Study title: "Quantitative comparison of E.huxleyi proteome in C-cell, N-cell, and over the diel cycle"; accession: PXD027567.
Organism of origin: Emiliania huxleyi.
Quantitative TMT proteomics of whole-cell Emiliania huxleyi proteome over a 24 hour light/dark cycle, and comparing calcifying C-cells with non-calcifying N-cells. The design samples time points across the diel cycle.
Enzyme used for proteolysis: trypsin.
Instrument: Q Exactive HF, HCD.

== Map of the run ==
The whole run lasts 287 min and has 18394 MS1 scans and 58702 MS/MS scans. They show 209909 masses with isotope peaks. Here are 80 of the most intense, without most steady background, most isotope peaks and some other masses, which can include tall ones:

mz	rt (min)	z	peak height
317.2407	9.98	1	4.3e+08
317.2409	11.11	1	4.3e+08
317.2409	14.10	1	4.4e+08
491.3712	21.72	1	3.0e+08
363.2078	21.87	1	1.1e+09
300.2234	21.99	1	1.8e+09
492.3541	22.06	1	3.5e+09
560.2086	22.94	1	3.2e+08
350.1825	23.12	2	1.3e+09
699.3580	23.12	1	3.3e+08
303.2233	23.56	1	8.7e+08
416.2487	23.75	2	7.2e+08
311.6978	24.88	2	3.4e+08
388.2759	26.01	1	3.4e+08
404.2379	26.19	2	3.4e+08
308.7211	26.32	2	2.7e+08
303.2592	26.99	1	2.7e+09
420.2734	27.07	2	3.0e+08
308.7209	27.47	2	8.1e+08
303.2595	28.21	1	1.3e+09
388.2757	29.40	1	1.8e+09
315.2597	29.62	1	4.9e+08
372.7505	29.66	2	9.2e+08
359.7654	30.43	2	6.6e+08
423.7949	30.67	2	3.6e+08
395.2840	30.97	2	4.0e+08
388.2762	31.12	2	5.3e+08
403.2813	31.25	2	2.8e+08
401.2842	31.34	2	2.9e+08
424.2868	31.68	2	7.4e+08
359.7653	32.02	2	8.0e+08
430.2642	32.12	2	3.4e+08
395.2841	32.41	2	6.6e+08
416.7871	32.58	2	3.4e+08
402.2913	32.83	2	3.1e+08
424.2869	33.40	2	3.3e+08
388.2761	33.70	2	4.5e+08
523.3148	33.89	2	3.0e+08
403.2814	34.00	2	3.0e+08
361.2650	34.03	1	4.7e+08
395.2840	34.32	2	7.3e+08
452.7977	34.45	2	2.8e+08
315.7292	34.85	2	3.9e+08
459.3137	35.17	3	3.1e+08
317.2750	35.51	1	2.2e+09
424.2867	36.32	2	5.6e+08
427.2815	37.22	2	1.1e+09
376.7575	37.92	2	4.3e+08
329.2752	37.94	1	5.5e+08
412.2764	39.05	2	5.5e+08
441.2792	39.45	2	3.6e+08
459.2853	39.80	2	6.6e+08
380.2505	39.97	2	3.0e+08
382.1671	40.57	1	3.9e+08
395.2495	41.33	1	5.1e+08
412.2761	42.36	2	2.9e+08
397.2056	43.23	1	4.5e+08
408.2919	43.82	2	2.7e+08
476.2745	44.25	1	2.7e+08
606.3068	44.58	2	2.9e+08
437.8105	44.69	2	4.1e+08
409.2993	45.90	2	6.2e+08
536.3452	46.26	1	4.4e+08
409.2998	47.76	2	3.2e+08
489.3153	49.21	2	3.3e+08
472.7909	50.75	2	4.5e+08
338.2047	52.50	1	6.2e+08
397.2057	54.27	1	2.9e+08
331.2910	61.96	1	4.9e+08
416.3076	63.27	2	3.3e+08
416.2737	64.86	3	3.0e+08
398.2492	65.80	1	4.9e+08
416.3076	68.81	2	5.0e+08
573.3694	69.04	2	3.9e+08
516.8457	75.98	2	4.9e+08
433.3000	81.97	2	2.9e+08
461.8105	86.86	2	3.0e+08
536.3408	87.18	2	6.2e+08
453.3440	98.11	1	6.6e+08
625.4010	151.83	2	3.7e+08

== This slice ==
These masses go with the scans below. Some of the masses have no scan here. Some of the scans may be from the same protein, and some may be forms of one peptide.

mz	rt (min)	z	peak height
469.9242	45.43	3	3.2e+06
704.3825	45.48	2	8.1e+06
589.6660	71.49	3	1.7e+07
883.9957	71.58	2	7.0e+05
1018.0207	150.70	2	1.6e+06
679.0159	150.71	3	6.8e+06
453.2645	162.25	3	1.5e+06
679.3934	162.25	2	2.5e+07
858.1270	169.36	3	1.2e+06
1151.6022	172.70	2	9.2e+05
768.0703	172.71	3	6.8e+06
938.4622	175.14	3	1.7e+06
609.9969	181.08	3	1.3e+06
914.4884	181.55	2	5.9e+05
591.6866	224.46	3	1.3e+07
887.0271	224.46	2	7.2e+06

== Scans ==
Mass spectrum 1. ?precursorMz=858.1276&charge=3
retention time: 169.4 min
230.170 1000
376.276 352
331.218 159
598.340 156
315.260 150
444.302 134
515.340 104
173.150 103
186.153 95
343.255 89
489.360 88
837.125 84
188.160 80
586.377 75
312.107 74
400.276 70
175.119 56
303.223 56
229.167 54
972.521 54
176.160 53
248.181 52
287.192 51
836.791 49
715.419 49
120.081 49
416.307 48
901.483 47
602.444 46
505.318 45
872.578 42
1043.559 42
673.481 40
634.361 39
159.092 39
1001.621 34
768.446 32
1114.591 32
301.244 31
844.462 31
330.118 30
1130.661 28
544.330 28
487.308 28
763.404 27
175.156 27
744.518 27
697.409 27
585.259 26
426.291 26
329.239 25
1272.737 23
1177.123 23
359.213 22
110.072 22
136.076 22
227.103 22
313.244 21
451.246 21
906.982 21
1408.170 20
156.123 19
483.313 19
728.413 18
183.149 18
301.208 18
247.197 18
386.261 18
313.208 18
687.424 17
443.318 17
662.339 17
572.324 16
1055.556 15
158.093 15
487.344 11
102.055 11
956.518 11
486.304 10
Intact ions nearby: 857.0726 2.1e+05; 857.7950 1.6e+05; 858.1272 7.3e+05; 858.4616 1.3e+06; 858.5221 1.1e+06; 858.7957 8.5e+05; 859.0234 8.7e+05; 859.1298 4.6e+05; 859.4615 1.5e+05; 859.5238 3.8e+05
Putative peptide: (+229.16)-IGM(+15.99)DVAASEFWK(+229.16)EEEK(+229.16) (90%)
Annotation: 102.055 is immonium E, 120.081 is immonium F, 159.092 is immonium W, 230.170 is tag ion, 315.260 is a1+, 343.255 is b1+, 376.276 is y1+, 400.276 is b2+, 483.313 is b3-CH4SO+, 487.308 is y2-H2O+, 505.318 is y2+, 598.340 is b4-CH4SO+, 634.361 is y3+, 662.339 is b4+, 697.409 is b5-CH4SO+, 763.404 is y4+, 768.446 is b6-CH4SO+, 836.791 is p-CH4SO+++, 837.125 is p-CH4SO+++ M+1, 1055.556 is b9-CH4SO+

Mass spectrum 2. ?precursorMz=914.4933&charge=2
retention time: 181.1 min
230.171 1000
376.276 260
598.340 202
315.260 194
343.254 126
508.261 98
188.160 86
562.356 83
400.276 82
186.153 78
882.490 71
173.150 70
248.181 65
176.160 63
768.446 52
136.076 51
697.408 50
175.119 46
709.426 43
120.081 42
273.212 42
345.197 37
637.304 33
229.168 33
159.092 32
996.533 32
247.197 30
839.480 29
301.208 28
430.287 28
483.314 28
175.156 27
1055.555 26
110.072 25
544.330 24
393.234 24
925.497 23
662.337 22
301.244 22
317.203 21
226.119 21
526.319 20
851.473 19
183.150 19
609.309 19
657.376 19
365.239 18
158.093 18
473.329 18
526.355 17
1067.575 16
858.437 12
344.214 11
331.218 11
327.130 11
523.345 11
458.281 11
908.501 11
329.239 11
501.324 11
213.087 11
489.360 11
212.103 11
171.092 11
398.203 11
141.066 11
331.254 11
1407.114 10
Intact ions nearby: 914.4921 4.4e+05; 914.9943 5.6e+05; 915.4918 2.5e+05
Against scan 1, this peptide measures about 744.39 Da lighter. Shared peaks include that scan's b1+, b2+, b4+ and y1+.
Putative peptide: (+229.16)-IGM(+15.99)DVAASEFWK(+229.16) (99%)
Annotation: 120.081 is immonium F, 159.092 is immonium W, 230.171 is tag ion, 315.260 is a1+, 343.254 is b1+, 376.276 is y1+, 400.276 is b2+, 483.314 is b3-CH4SO+, 562.356 is y2+, 598.340 is b4-CH4SO+, 662.337 is b4+, 697.408 is b5-CH4SO+, 709.426 is y3+, 768.446 is b6-CH4SO+, 839.480 is b7-CH4SO+, 882.490 is p-CH4SO++, 925.497 is y5+, 996.533 is y6+, 1055.555 is b9-CH4SO+, 1067.575 is y7+

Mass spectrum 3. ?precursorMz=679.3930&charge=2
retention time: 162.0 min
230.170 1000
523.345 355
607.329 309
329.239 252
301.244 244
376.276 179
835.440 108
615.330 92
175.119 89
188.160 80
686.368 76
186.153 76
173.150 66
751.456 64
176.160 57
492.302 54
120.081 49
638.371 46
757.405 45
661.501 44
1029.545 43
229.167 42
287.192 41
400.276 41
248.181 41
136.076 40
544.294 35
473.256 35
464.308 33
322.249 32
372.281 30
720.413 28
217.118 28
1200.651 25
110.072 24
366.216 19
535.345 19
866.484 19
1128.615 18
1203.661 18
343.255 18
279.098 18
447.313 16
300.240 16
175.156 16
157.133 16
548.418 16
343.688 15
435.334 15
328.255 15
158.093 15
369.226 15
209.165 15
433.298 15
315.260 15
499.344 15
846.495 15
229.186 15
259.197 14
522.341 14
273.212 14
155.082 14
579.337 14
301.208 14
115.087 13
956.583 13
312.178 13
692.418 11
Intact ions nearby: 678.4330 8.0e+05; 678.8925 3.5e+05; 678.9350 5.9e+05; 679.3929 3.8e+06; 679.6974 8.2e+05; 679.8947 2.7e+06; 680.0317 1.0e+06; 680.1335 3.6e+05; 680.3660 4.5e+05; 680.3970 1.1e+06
Putative peptide: (+229.16)-VYDLDFK(+229.16) (99%)
Annotation: 120.081 is immonium F, 136.076 is immonium Y, 230.170 is tag ion, 279.098 is internal YD, 301.244 is a1+, 329.239 is b1+, 376.276 is y1+, 464.308 is a2+, 492.302 is b2+, 523.345 is y2+, 579.337 is a3+, 607.329 is b3+, 638.371 is y3+, 692.418 is a4+, 720.413 is b4+, 751.456 is y4+, 835.440 is b5+, 866.484 is y5+, 1029.545 is y6+
Another precursor seems to contribute: (+229.16)-AGDAAAALAADGPLM(+15.99)ALHR, charge 3, m/z 679.70; its peaks: 175.119 is y1+, 312.178 is y2+, 473.256 is b3+, 544.294 is b4+, 615.330 is b5+, 686.368 is b6+, 757.405 is b7+

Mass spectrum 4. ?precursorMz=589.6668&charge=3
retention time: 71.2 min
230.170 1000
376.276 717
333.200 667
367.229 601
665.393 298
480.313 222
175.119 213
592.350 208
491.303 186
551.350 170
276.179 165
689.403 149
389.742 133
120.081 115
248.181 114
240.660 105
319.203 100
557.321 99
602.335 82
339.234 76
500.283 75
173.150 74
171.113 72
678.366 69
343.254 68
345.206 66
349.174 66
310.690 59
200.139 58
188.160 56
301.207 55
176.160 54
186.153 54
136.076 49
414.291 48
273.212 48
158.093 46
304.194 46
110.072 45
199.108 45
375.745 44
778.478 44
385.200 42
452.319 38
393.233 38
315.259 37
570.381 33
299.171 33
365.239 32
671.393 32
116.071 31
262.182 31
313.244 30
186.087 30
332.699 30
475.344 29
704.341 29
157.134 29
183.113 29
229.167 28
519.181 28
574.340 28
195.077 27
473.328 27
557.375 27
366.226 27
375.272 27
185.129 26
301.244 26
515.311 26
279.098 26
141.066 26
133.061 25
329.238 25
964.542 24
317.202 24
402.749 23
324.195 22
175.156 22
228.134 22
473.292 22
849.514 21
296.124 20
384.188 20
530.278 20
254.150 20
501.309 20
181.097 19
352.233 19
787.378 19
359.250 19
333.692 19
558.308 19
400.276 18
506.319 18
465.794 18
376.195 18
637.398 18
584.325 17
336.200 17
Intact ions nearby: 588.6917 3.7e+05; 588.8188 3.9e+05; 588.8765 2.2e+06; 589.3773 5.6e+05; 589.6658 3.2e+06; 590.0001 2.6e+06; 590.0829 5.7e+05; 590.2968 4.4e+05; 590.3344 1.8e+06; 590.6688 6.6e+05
Putative peptide: (+229.16)-HIANLADNPTDK(+229.16) (99%)
Annotation: 110.072 is immonium H, 157.134 is internal IA-CO, 158.093 is internal AN-CO, 171.113 is internal PT-CO, 181.097 is internal PT-H2O, 185.129 is internal IA, 186.087 is internal AN, 199.108 is internal PT, 200.139 is internal NL-CO, 228.134 is internal NL, 230.170 is tag ion, 240.660 is b2++, 276.179 is b3++, 299.171 is internal IAN, 324.195 is b4-H2O++, 333.200 is b4++, 336.200 is y4-H2O++, 339.234 is a1+, 345.206 is y4++, 359.250 is y1-NH3+, 367.229 is b1+, 376.276 is y1+, 389.742 is b5++, 452.319 is a2+, 473.292 is y2-H2O+, 480.313 is b2+, 491.303 is y2+, 551.350 is b3+, 574.340 is y3-H2O+, 592.350 is y3+, 637.398 is a4+, 665.393 is b4+, 671.393 is y4-H2O+, 689.403 is y4+, 778.478 is b5+, 849.514 is b6+, 964.542 is b7+

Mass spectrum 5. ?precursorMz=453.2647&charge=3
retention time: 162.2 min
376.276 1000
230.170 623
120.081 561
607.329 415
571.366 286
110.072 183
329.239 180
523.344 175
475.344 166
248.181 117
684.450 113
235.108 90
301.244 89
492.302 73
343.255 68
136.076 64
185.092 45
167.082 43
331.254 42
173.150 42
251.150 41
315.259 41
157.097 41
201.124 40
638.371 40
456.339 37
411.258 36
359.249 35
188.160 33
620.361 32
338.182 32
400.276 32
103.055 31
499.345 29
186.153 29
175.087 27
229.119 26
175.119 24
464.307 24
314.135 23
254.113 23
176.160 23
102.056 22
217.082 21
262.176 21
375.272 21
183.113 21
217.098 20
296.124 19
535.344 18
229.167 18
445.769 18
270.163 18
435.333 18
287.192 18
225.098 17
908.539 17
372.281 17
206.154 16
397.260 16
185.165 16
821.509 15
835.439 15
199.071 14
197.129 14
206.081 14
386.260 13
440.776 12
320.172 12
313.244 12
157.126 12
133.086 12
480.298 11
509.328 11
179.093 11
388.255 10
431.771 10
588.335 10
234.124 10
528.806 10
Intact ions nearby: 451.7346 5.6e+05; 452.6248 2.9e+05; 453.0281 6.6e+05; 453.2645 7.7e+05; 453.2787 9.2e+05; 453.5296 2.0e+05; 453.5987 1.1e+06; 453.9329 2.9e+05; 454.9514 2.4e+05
Same neutral mass as scan 3, in a different charge state and at about the same time. Shared peaks include scan 3's b1+, b2+, b3+, b5+, y1+, y2+ and y3+.
Putative peptide: (+229.16)-VYDLDFK(+229.16) (99%)
Annotation: 120.081 is immonium F, 136.076 is immonium Y, 201.124 is internal DL-CO, 229.119 is internal DL, 230.170 is tag ion, 262.176 is y2++, 301.244 is a1+, 329.239 is b1+, 359.249 is y1-NH3+, 376.276 is y1+, 464.307 is a2+, 492.302 is b2+, 523.344 is y2+, 607.329 is b3+, 620.361 is y3-H2O+, 638.371 is y3+, 835.439 is b5+

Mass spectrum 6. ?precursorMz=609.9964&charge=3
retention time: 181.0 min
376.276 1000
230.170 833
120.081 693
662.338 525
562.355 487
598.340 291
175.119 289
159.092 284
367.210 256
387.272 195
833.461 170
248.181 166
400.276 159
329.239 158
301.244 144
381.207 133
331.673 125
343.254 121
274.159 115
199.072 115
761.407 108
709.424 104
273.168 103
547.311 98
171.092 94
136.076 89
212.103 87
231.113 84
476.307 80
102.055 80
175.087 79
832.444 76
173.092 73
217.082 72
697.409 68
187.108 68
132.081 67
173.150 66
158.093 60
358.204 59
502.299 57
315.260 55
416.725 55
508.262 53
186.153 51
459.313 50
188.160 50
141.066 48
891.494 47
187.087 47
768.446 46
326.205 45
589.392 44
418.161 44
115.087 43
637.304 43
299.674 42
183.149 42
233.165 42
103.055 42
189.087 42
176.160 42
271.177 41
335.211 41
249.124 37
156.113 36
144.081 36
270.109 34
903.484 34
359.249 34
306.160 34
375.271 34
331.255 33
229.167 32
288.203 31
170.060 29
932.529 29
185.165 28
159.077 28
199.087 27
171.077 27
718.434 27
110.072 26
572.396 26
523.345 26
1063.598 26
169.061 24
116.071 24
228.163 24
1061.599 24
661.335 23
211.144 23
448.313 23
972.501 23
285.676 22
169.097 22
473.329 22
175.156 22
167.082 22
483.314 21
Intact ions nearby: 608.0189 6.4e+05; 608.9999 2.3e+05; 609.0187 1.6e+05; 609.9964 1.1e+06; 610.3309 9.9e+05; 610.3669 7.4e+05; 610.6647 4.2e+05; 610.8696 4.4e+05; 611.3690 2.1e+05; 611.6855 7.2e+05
The same neutral mass as scan 2, at another charge and at about the same time. Recurring here: that scan's b1+, b2+, b4+, y1+, y2+ and y3+.
Putative peptide: (+229.16)-IGM(+15.99)DVAASEFWK(+229.16) (99%)
Annotation: 102.055 is immonium E, 120.081 is immonium F, 159.092 is immonium W, 230.170 is tag ion, 273.168 is y2-NH3++, 315.260 is a1+, 343.254 is b1+, 359.249 is y1-NH3+, 376.276 is y1+, 400.276 is b2+, 483.314 is b3-CH4SO+, 547.311 is b3+, 562.355 is y2+, 598.340 is b4-CH4SO+, 662.338 is b4+, 697.409 is b5-CH4SO+, 709.424 is y3+, 761.407 is b5+, 768.446 is b6-CH4SO+, 832.444 is b6+, 903.484 is b7+, 972.501 is b8-H2O+

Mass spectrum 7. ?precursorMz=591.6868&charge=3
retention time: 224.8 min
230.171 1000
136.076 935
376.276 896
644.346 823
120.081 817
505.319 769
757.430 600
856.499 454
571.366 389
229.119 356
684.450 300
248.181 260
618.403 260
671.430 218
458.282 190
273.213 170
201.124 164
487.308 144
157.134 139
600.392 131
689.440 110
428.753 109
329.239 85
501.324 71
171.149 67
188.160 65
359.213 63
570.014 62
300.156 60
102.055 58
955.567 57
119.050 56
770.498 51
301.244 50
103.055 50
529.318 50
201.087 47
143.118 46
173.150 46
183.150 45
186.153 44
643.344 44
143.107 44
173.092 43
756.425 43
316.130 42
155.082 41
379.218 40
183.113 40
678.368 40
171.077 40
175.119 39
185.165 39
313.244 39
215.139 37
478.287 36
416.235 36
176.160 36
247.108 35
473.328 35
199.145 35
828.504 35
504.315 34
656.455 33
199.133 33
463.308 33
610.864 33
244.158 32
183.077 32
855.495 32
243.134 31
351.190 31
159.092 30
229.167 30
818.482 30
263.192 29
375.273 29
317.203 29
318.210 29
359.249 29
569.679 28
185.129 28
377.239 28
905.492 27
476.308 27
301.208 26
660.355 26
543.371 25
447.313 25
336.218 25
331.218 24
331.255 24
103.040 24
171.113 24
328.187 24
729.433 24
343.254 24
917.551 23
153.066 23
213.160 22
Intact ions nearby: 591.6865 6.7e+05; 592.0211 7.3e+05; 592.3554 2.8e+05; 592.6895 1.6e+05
Putative peptide: (+229.16)-EGLDLVVEAIEK(+229.16) (99%)
Annotation: 102.055 is immonium E, 230.171 is tag ion, 244.158 is y2-H2O++, 300.156 is internal VEA, 328.187 is internal DLV, 331.218 is a1+, 336.218 is y4-H2O++, 359.213 is b1+, 359.249 is y1-NH3+, 376.276 is y1+, 416.235 is b2+, 487.308 is y2-H2O+, 501.324 is a3+, 505.319 is y2+, 529.318 is b3+, 600.392 is y3-H2O+, 618.403 is y3+, 644.346 is b4+, 671.430 is y4-H2O+, 689.440 is y4+, 729.433 is a5+, 757.430 is b5+, 818.482 is y5+, 828.504 is a6+, 856.499 is b6+, 917.551 is y6+, 955.567 is b7+

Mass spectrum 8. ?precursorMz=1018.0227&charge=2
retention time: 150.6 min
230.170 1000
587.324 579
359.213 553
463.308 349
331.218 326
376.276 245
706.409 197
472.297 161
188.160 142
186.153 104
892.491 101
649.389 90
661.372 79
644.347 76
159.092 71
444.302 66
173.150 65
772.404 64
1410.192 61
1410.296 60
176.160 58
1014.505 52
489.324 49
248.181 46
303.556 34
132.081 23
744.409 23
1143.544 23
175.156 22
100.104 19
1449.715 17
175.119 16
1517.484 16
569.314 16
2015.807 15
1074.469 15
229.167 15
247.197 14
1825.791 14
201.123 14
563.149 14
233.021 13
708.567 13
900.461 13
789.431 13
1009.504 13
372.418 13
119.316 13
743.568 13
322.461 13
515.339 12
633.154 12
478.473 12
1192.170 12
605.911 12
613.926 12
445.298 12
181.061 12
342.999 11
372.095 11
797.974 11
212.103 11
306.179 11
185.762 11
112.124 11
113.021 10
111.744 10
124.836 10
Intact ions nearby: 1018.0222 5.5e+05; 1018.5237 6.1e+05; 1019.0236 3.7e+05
Putative peptide: (+229.16)-ELDGQQNEWGWSK(+229.16) (99%)
Annotation: 159.092 is immonium W, 230.170 is tag ion, 331.218 is a1+, 359.213 is b1+, 376.276 is y1+, 444.302 is a2+, 445.298 is y2-H2O+, 463.308 is y2+, 472.297 is b2+, 569.314 is b3-H2O+, 587.324 is b3+, 644.347 is b4+, 649.389 is y3+, 706.409 is y4+, 744.409 is a5+, 772.404 is b5+, 892.491 is y5+, 900.461 is b6+, 1009.504 is p-NH3++, 1014.505 is b7+, 1143.544 is b8+

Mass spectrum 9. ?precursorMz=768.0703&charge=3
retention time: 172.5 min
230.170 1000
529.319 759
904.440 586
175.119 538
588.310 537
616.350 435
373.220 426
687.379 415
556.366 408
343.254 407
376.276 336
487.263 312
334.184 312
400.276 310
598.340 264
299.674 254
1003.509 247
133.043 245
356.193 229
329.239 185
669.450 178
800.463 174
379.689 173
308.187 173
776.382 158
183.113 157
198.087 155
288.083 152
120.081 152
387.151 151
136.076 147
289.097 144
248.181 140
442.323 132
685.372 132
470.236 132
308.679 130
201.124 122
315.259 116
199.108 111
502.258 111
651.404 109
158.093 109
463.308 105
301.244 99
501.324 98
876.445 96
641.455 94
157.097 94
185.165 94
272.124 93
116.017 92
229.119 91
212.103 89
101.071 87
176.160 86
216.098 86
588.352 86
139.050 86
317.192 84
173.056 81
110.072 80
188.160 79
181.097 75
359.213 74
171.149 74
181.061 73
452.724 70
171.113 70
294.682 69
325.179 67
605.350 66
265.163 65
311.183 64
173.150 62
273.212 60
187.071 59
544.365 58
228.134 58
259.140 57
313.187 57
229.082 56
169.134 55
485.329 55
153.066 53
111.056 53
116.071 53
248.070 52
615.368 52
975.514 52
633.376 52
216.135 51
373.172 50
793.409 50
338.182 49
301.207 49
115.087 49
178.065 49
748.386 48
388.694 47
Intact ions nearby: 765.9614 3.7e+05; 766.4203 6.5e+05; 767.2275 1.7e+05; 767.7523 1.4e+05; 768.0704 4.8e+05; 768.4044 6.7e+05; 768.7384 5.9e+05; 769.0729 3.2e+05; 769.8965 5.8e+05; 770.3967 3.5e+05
Putative peptide: (+229.16)-LGESC(+57.02)QVVGDDLLVTNPTR (99%)
Annotation: 101.071 is immonium Q, 133.043 is immonium C(cam), 157.097 is internal VG, 158.093 is y1-NH3+, 171.113 is internal PT-CO, 173.056 is internal GD, 175.119 is y1+, 181.097 is internal PT-H2O, 183.113 is internal VT-H2O, 187.071 is internal GE, 198.087 is internal TN-H2O, 199.108 is internal PT, 201.124 is internal VT, 212.103 is internal NP, 216.098 is internal TN, 228.134 is internal QV, 229.119 is internal DL, 230.170 is tag ion, 248.070 is internal SC(+57.02), 259.140 is y2-NH3+, 272.124 is internal VGD, 288.083 is internal GDD, 289.097 is internal C(+57.02)Q, 315.259 is a1+, 343.254 is b1+, 356.193 is y3-NH3+, 373.220 is y3+, 387.151 is internal VGDD, 400.276 is b2+, 470.236 is y4-NH3+, 487.263 is y4+, 501.324 is a3+, 529.319 is b3+, 588.310 is y5+, 588.352 is a4+, 598.340 is b4-H2O+, 616.350 is b4+, 687.379 is y6+, 748.386 is a5+, 776.382 is b5+, 800.463 is y7+, 876.445 is a6+, 904.440 is b6+, 975.514 is a7+, 1003.509 is b7+

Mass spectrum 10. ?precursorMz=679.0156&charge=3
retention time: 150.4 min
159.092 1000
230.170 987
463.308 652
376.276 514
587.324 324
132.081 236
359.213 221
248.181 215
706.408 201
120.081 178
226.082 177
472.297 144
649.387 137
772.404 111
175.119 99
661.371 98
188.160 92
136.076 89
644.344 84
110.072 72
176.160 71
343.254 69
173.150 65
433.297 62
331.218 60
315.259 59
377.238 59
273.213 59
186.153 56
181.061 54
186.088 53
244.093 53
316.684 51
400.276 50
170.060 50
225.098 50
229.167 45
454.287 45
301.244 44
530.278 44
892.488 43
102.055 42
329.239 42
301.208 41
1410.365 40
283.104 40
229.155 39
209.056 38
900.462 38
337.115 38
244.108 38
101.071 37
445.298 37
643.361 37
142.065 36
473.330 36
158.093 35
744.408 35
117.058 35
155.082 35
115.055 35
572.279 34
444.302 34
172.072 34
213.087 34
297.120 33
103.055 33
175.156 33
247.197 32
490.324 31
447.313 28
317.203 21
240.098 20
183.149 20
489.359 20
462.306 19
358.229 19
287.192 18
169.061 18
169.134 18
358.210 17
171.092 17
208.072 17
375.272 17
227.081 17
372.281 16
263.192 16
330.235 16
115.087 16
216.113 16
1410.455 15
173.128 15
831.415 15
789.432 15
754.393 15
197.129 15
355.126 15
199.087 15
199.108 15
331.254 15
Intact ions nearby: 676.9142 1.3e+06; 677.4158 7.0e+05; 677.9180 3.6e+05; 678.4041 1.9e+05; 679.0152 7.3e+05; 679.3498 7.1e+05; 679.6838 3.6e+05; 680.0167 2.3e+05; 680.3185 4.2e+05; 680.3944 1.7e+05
Same neutral mass as scan 8, at another charge and at about the same time. The peaks in common include scan 8's b4+, b5+, b6+, y1+, y2+, y3+, y4+ and y5+.
Putative peptide: (+229.16)-ELDGQQNEWGWSK(+229.16) (99%)
Annotation: 101.071 is immonium Q, 102.055 is immonium E, 158.093 is internal GQ-CO, 159.092 is immonium W, 186.088 is internal GQ, 216.113 is internal WG-CO, 226.082 is internal NE-H2O, 230.170 is tag ion, 244.093 is internal NE, 244.108 is internal WG, 316.684 is y3-NH3++, 331.218 is a1+, 359.213 is b1+, 376.276 is y1+, 444.302 is a2+, 445.298 is y2-H2O+, 454.287 is b2-H2O+, 463.308 is y2+, 472.297 is b2+, 587.324 is b3+, 644.344 is b4+, 649.387 is y3+, 706.408 is y4+, 744.408 is a5+, 754.393 is b5-H2O+, 772.404 is b5+, 892.488 is y5+, 900.462 is b6+

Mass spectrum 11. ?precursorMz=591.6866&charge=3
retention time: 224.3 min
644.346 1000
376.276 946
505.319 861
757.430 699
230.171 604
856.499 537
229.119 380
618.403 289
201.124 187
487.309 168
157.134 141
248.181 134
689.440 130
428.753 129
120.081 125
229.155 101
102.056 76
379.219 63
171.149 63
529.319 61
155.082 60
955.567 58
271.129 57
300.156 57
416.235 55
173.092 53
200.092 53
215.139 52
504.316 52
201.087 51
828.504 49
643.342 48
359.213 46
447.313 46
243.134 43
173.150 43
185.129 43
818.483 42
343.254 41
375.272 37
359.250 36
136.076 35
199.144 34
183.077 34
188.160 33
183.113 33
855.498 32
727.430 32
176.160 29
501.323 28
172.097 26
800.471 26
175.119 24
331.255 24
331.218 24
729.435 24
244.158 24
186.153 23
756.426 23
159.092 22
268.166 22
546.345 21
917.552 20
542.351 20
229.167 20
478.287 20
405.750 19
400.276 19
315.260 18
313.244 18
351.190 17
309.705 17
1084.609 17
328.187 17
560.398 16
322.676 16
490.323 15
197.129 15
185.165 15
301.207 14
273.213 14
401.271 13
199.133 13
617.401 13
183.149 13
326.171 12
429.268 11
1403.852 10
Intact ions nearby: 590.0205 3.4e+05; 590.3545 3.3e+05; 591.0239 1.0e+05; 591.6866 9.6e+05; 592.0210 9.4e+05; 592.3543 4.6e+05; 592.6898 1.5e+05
The same precursor as scan 7. The peaks in common include that scan's b6+, b7+, y1+, y2+, y3+, y4+, y5+ and y6+.
Putative peptide: (+229.16)-EGLDLVVEAIEK(+229.16) (99%)
Annotation: 102.056 is immonium E, 157.134 is internal AI-CO, 171.149 is internal VV-CO, 173.092 is internal EA-CO, 183.077 is internal EA-H2O, 185.129 is internal AI, 199.144 is internal VV, 201.087 is internal EA, 201.124 is internal LD-CO, 215.139 is internal IE-CO, 229.119 is internal LD, 230.171 is tag ion, 243.134 is internal IE, 244.158 is y2-H2O++, 300.156 is internal VEA, 309.705 is y3++, 328.187 is internal DLV, 331.218 is a1+, 359.213 is b1+, 359.250 is y1-NH3+, 376.276 is y1+, 416.235 is b2+, 487.309 is y2-H2O+, 501.323 is a3+, 505.319 is y2+, 529.319 is b3+, 618.403 is y3+, 644.346 is b4+, 689.440 is y4+, 729.435 is a5+, 757.430 is b5+, 800.471 is y5-H2O+, 818.483 is y5+, 828.504 is a6+, 856.499 is b6+, 917.552 is y6+, 955.567 is b7+, 1084.609 is b8+

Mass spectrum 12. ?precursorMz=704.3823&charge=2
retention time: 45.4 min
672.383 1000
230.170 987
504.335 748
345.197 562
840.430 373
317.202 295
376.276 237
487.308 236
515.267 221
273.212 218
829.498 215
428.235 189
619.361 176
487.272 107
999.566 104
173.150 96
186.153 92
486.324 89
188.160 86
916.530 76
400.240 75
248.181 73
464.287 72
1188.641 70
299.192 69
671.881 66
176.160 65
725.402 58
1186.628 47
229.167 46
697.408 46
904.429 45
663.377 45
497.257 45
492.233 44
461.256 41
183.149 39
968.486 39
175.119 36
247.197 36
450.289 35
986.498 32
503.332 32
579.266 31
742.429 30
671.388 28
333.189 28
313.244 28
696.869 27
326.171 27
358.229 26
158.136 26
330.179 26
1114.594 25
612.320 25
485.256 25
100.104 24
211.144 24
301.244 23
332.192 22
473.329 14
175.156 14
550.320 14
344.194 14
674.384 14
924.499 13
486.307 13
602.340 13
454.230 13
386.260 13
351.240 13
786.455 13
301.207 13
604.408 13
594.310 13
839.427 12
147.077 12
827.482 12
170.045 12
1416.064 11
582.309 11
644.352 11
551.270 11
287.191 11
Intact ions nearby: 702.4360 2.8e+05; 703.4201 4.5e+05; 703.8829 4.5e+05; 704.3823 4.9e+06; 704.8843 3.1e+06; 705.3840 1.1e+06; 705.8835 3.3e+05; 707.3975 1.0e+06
Putative peptide: (+229.16)-DM(+15.99)SPIDQK(+229.16) (99%)
Annotation: 230.170 is tag ion, 317.202 is a1+, 326.171 is internal PID, 345.197 is b1+, 376.276 is y1+, 428.235 is b2-CH4SO+, 454.230 is internal PIDQ, 486.324 is y2-H2O+, 487.308 is y2-NH3+, 492.233 is b2+, 504.335 is y2+, 515.267 is b3-CH4SO+, 551.270 is a3+, 579.266 is b3+, 602.340 is y3-NH3+, 612.320 is b4-CH4SO+, 619.361 is y3+, 672.383 is p-CH4SO++, 725.402 is b5-CH4SO+, 829.498 is y5+, 840.430 is b6-CH4SO+, 904.429 is b6+, 916.530 is y6+, 968.486 is b7-CH4SO+, 999.566 is y7-CH4SO+

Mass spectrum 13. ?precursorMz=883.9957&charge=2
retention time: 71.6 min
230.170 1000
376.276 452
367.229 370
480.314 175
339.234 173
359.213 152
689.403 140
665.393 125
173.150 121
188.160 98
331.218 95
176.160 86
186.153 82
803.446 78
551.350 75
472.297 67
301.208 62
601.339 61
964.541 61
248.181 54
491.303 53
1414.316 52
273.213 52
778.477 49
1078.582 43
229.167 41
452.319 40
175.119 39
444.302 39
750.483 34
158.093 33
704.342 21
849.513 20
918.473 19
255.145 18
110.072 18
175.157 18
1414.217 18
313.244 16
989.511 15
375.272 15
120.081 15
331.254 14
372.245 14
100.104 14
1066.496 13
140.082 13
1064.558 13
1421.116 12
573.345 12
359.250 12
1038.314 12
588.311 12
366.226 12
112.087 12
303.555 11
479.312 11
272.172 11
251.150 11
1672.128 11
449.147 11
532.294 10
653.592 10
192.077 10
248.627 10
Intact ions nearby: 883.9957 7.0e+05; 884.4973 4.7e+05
The same neutral mass as scan 4, at another charge and at about the same time. Shared peaks include scan 4's b3+, b4+, b5+, b6+, b7+, y1+, y2+ and y4+.
Putative peptide: (+229.16)-HIANLADNPTDK(+229.16) (99%)
Annotation: 110.072 is immonium H, 230.170 is tag ion, 339.234 is a1+, 359.250 is y1-NH3+, 367.229 is b1+, 376.276 is y1+, 452.319 is a2+, 480.314 is b2+, 491.303 is y2+, 551.350 is b3+, 665.393 is b4+, 689.403 is y4+, 750.483 is a5+, 778.477 is b5+, 803.446 is y5+, 849.513 is b6+, 918.473 is y6+, 964.541 is b7+, 989.511 is y7+, 1078.582 is b8+

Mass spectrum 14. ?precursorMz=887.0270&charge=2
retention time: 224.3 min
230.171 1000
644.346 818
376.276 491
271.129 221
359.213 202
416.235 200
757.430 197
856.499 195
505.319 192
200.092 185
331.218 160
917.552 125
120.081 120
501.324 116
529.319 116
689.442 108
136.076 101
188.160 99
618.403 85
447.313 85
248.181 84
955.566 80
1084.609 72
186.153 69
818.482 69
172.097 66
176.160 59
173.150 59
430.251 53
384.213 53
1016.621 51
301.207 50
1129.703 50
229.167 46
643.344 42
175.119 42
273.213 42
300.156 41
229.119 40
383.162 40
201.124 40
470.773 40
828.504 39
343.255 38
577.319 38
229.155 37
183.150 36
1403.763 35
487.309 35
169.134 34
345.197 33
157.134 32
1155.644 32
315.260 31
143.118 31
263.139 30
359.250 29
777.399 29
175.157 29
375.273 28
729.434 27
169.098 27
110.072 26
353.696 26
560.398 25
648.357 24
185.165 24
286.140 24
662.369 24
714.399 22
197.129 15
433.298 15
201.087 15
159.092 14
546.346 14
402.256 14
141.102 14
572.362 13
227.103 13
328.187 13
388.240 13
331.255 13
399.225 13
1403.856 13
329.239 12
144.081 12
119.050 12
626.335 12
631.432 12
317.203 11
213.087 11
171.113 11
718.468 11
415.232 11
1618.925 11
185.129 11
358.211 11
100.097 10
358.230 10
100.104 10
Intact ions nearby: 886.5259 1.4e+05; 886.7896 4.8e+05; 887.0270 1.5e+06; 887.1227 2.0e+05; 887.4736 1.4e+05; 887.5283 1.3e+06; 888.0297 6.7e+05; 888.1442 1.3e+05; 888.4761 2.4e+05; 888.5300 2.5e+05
Same neutral mass as scan 7, in a different charge state and at about the same time. Shared peaks include that scan's b6+, b7+, y1+, y2+, y3+, y4+, y5+ and y6+.
Putative peptide: (+229.16)-EGLDLVVEAIEK(+229.16) (99%)
Annotation: 143.118 is internal GL-CO, 157.134 is internal AI-CO, 171.113 is internal GL, 185.129 is internal AI, 201.087 is internal EA, 201.124 is internal LD-CO, 229.119 is internal LD, 230.171 is tag ion, 286.140 is internal GLD, 300.156 is internal VEA, 328.187 is internal DLV, 331.218 is a1+, 359.213 is b1+, 359.250 is y1-NH3+, 376.276 is y1+, 388.240 is a2+, 399.225 is internal GLDL, 416.235 is b2+, 487.309 is y2-H2O+, 501.324 is a3+, 505.319 is y2+, 529.319 is b3+, 618.403 is y3+, 626.335 is b4-H2O+, 644.346 is b4+, 689.442 is y4+, 729.434 is a5+, 757.430 is b5+, 818.482 is y5+, 828.504 is a6+, 856.499 is b6+, 917.552 is y6+, 955.566 is b7+, 1016.621 is y7+, 1084.609 is b8+, 1129.703 is y8+, 1155.644 is b9+

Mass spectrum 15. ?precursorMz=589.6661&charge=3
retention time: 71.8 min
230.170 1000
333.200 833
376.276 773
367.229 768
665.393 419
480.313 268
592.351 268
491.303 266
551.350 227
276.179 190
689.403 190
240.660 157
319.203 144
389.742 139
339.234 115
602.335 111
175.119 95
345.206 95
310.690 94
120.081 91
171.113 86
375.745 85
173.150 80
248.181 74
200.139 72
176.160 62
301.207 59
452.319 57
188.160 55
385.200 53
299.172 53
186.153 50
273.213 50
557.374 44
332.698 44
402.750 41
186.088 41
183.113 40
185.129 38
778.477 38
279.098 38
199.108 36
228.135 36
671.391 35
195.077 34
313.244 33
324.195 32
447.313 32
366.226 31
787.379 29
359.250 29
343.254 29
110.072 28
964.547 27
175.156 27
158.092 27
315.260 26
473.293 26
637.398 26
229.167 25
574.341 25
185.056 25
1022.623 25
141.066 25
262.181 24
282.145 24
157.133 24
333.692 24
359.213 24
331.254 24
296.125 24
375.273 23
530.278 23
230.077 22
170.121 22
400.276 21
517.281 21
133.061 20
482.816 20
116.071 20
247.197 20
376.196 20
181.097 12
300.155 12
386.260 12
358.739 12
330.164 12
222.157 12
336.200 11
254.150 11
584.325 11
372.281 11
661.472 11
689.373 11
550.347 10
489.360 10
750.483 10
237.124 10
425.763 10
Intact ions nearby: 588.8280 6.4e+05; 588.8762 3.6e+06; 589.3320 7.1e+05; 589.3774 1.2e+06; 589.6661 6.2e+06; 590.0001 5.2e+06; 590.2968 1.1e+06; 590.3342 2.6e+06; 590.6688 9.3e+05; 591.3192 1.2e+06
The same neutral mass as scan 13, in a different charge state and at about the same time. Recurring here: scan 13's b2+, b3+, b4+, b5+, b7+, y1+, y2+ and y4+.
Putative peptide: (+229.16)-HIANLADNPTDK(+229.16) (99%)
Annotation: 110.072 is immonium H, 157.133 is internal IA-CO, 158.092 is internal AN-CO, 171.113 is internal PT-CO, 181.097 is internal PT-H2O, 185.129 is internal IA, 186.088 is internal AN, 199.108 is internal PT, 200.139 is internal NL-CO, 228.135 is internal NL, 230.077 is internal DN, 230.170 is tag ion, 240.660 is b2++, 276.179 is b3++, 299.172 is internal IAN, 300.155 is internal LAD, 324.195 is b4-H2O++, 333.200 is b4++, 336.200 is y4-H2O++, 339.234 is a1+, 345.206 is y4++, 359.250 is y1-NH3+, 367.229 is b1+, 376.276 is y1+, 389.742 is b5++, 452.319 is a2+, 473.293 is y2-H2O+, 480.313 is b2+, 491.303 is y2+, 551.350 is b3+, 574.341 is y3-H2O+, 592.351 is y3+, 637.398 is a4+, 665.393 is b4+, 671.391 is y4-H2O+, 689.403 is y4+, 750.483 is a5+, 778.477 is b5+, 964.547 is b7+

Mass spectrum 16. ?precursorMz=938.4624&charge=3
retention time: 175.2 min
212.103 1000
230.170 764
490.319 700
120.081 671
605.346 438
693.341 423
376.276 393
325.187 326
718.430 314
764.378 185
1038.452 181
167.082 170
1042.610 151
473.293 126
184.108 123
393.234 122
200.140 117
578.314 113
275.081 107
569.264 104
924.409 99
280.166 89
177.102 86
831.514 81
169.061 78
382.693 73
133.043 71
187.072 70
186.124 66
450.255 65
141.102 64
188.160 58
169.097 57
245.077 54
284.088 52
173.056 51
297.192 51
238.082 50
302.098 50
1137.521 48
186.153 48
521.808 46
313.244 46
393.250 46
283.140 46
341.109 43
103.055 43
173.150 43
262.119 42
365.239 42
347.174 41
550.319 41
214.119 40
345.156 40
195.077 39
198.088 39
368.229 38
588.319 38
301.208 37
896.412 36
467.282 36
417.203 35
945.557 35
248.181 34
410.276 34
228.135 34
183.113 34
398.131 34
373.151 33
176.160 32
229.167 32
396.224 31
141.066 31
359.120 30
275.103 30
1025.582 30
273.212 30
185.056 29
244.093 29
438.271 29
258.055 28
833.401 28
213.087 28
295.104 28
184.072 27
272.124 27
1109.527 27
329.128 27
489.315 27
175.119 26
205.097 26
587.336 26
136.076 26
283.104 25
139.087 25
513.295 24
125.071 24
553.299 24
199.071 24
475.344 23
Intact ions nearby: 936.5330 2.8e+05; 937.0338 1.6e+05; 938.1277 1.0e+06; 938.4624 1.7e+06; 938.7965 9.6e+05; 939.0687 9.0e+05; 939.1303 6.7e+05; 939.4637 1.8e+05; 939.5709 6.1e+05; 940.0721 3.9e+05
Putative peptide: (+229.16)-YGQDAC(+57.02)NVGDEGGFAPNILDNK(+229.16) isolated at M+1 (99%)
Annotation: 120.081 is immonium F, 133.043 is immonium C(cam), 136.076 is immonium Y, 141.102 is internal AP-CO, 169.097 is internal AP, 173.056 is internal GD, 177.102 is internal GF-CO, 184.108 is internal PN-CO, 186.124 is internal NV-CO, 187.072 is internal DA, 200.140 is internal NI-CO, 205.097 is internal GF, 212.103 is internal PN, 214.119 is internal NV, 228.135 is internal NI, 230.170 is tag ion, 244.093 is internal QD, 245.077 is internal DE, 262.119 is internal GGF, 272.124 is internal VGD, 275.081 is internal C(+57.02)N, 283.140 is internal APN, 284.088 is internal GDE-H2O, 302.098 is internal GDE, 325.187 is internal PNI, 359.120 is internal GDEG, 365.239 is a1+, 376.276 is y1+, 393.234 is b1+, 396.224 is internal APNI, 438.271 is internal PNIL, 450.255 is b2+, 473.293 is y2-NH3+, 490.319 is y2+, 513.295 is y7-NH3++, 521.808 is y7++, 550.319 is a3+, 553.299 is internal PNILD, 578.314 is b3+, 587.336 is y3-H2O+, 588.319 is y3-NH3+, 605.346 is y3+, 693.341 is b4+, 718.430 is y4+, 764.378 is b5+, 831.514 is y5+, 896.412 is a6+, 924.409 is b6+, 945.557 is y6+, 1025.582 is y7-NH3+, 1038.452 is b7+, 1042.610 is y7+, 1109.527 is y19-NH3++, 1137.521 is b8+

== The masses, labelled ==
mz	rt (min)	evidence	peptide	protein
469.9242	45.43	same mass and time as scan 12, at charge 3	(+229.16)-DM(+15.99)SPIDQK(+229.16)	phosphopyruvate hydratase (R1DW82)
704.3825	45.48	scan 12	(+229.16)-DM(+15.99)SPIDQK(+229.16)	phosphopyruvate hydratase (R1DW82)
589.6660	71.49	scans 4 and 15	(+229.16)-HIANLADNPTDK(+229.16)	phosphopyruvate hydratase (R1DW82)
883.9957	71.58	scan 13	(+229.16)-HIANLADNPTDK(+229.16)	phosphopyruvate hydratase (R1DW82)
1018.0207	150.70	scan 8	(+229.16)-ELDGQQNEWGWSK(+229.16)	phosphopyruvate hydratase (R1DW82)
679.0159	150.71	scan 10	(+229.16)-ELDGQQNEWGWSK(+229.16)	phosphopyruvate hydratase (R1DW82)
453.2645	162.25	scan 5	(+229.16)-VYDLDFK(+229.16)	phosphopyruvate hydratase (R1DW82)
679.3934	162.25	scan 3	(+229.16)-VYDLDFK(+229.16)	phosphopyruvate hydratase (R1DW82)
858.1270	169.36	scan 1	(+229.16)-IGM(+15.99)DVAASEFWK(+229.16)EEEK(+229.16)	phosphopyruvate hydratase (R1DW82)
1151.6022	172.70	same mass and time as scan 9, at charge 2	(+229.16)-LGESC(+57.02)QVVGDDLLVTNPTR	phosphopyruvate hydratase (R1DW82)
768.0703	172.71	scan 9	(+229.16)-LGESC(+57.02)QVVGDDLLVTNPTR	phosphopyruvate hydratase (R1DW82)
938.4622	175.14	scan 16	(+229.16)-YGQDAC(+57.02)NVGDEGGFAPNILDNK(+229.16) isolated at M+1	phosphopyruvate hydratase (R1DW82)
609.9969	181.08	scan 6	(+229.16)-IGM(+15.99)DVAASEFWK(+229.16)	phosphopyruvate hydratase (R1DW82)
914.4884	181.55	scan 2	(+229.16)-IGM(+15.99)DVAASEFWK(+229.16)	phosphopyruvate hydratase (R1DW82)
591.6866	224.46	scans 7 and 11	(+229.16)-EGLDLVVEAIEK(+229.16)	phosphopyruvate hydratase (R1DW82)
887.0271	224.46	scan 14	(+229.16)-EGLDLVVEAIEK(+229.16)	phosphopyruvate hydratase (R1DW82)

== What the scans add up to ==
- Scans 1, 2, 3, 4, 5, 6, 7, 8, 9, 10, 11, 12, 13, 14, 15 and 16: 9 peptides of phosphopyruvate hydratase (EMIHUDRAFT_420746, R1DW82). These scans cover residues 131-138, 147-159, 189-200, 258-291, 300-322 and 375-393 of its 499 residues.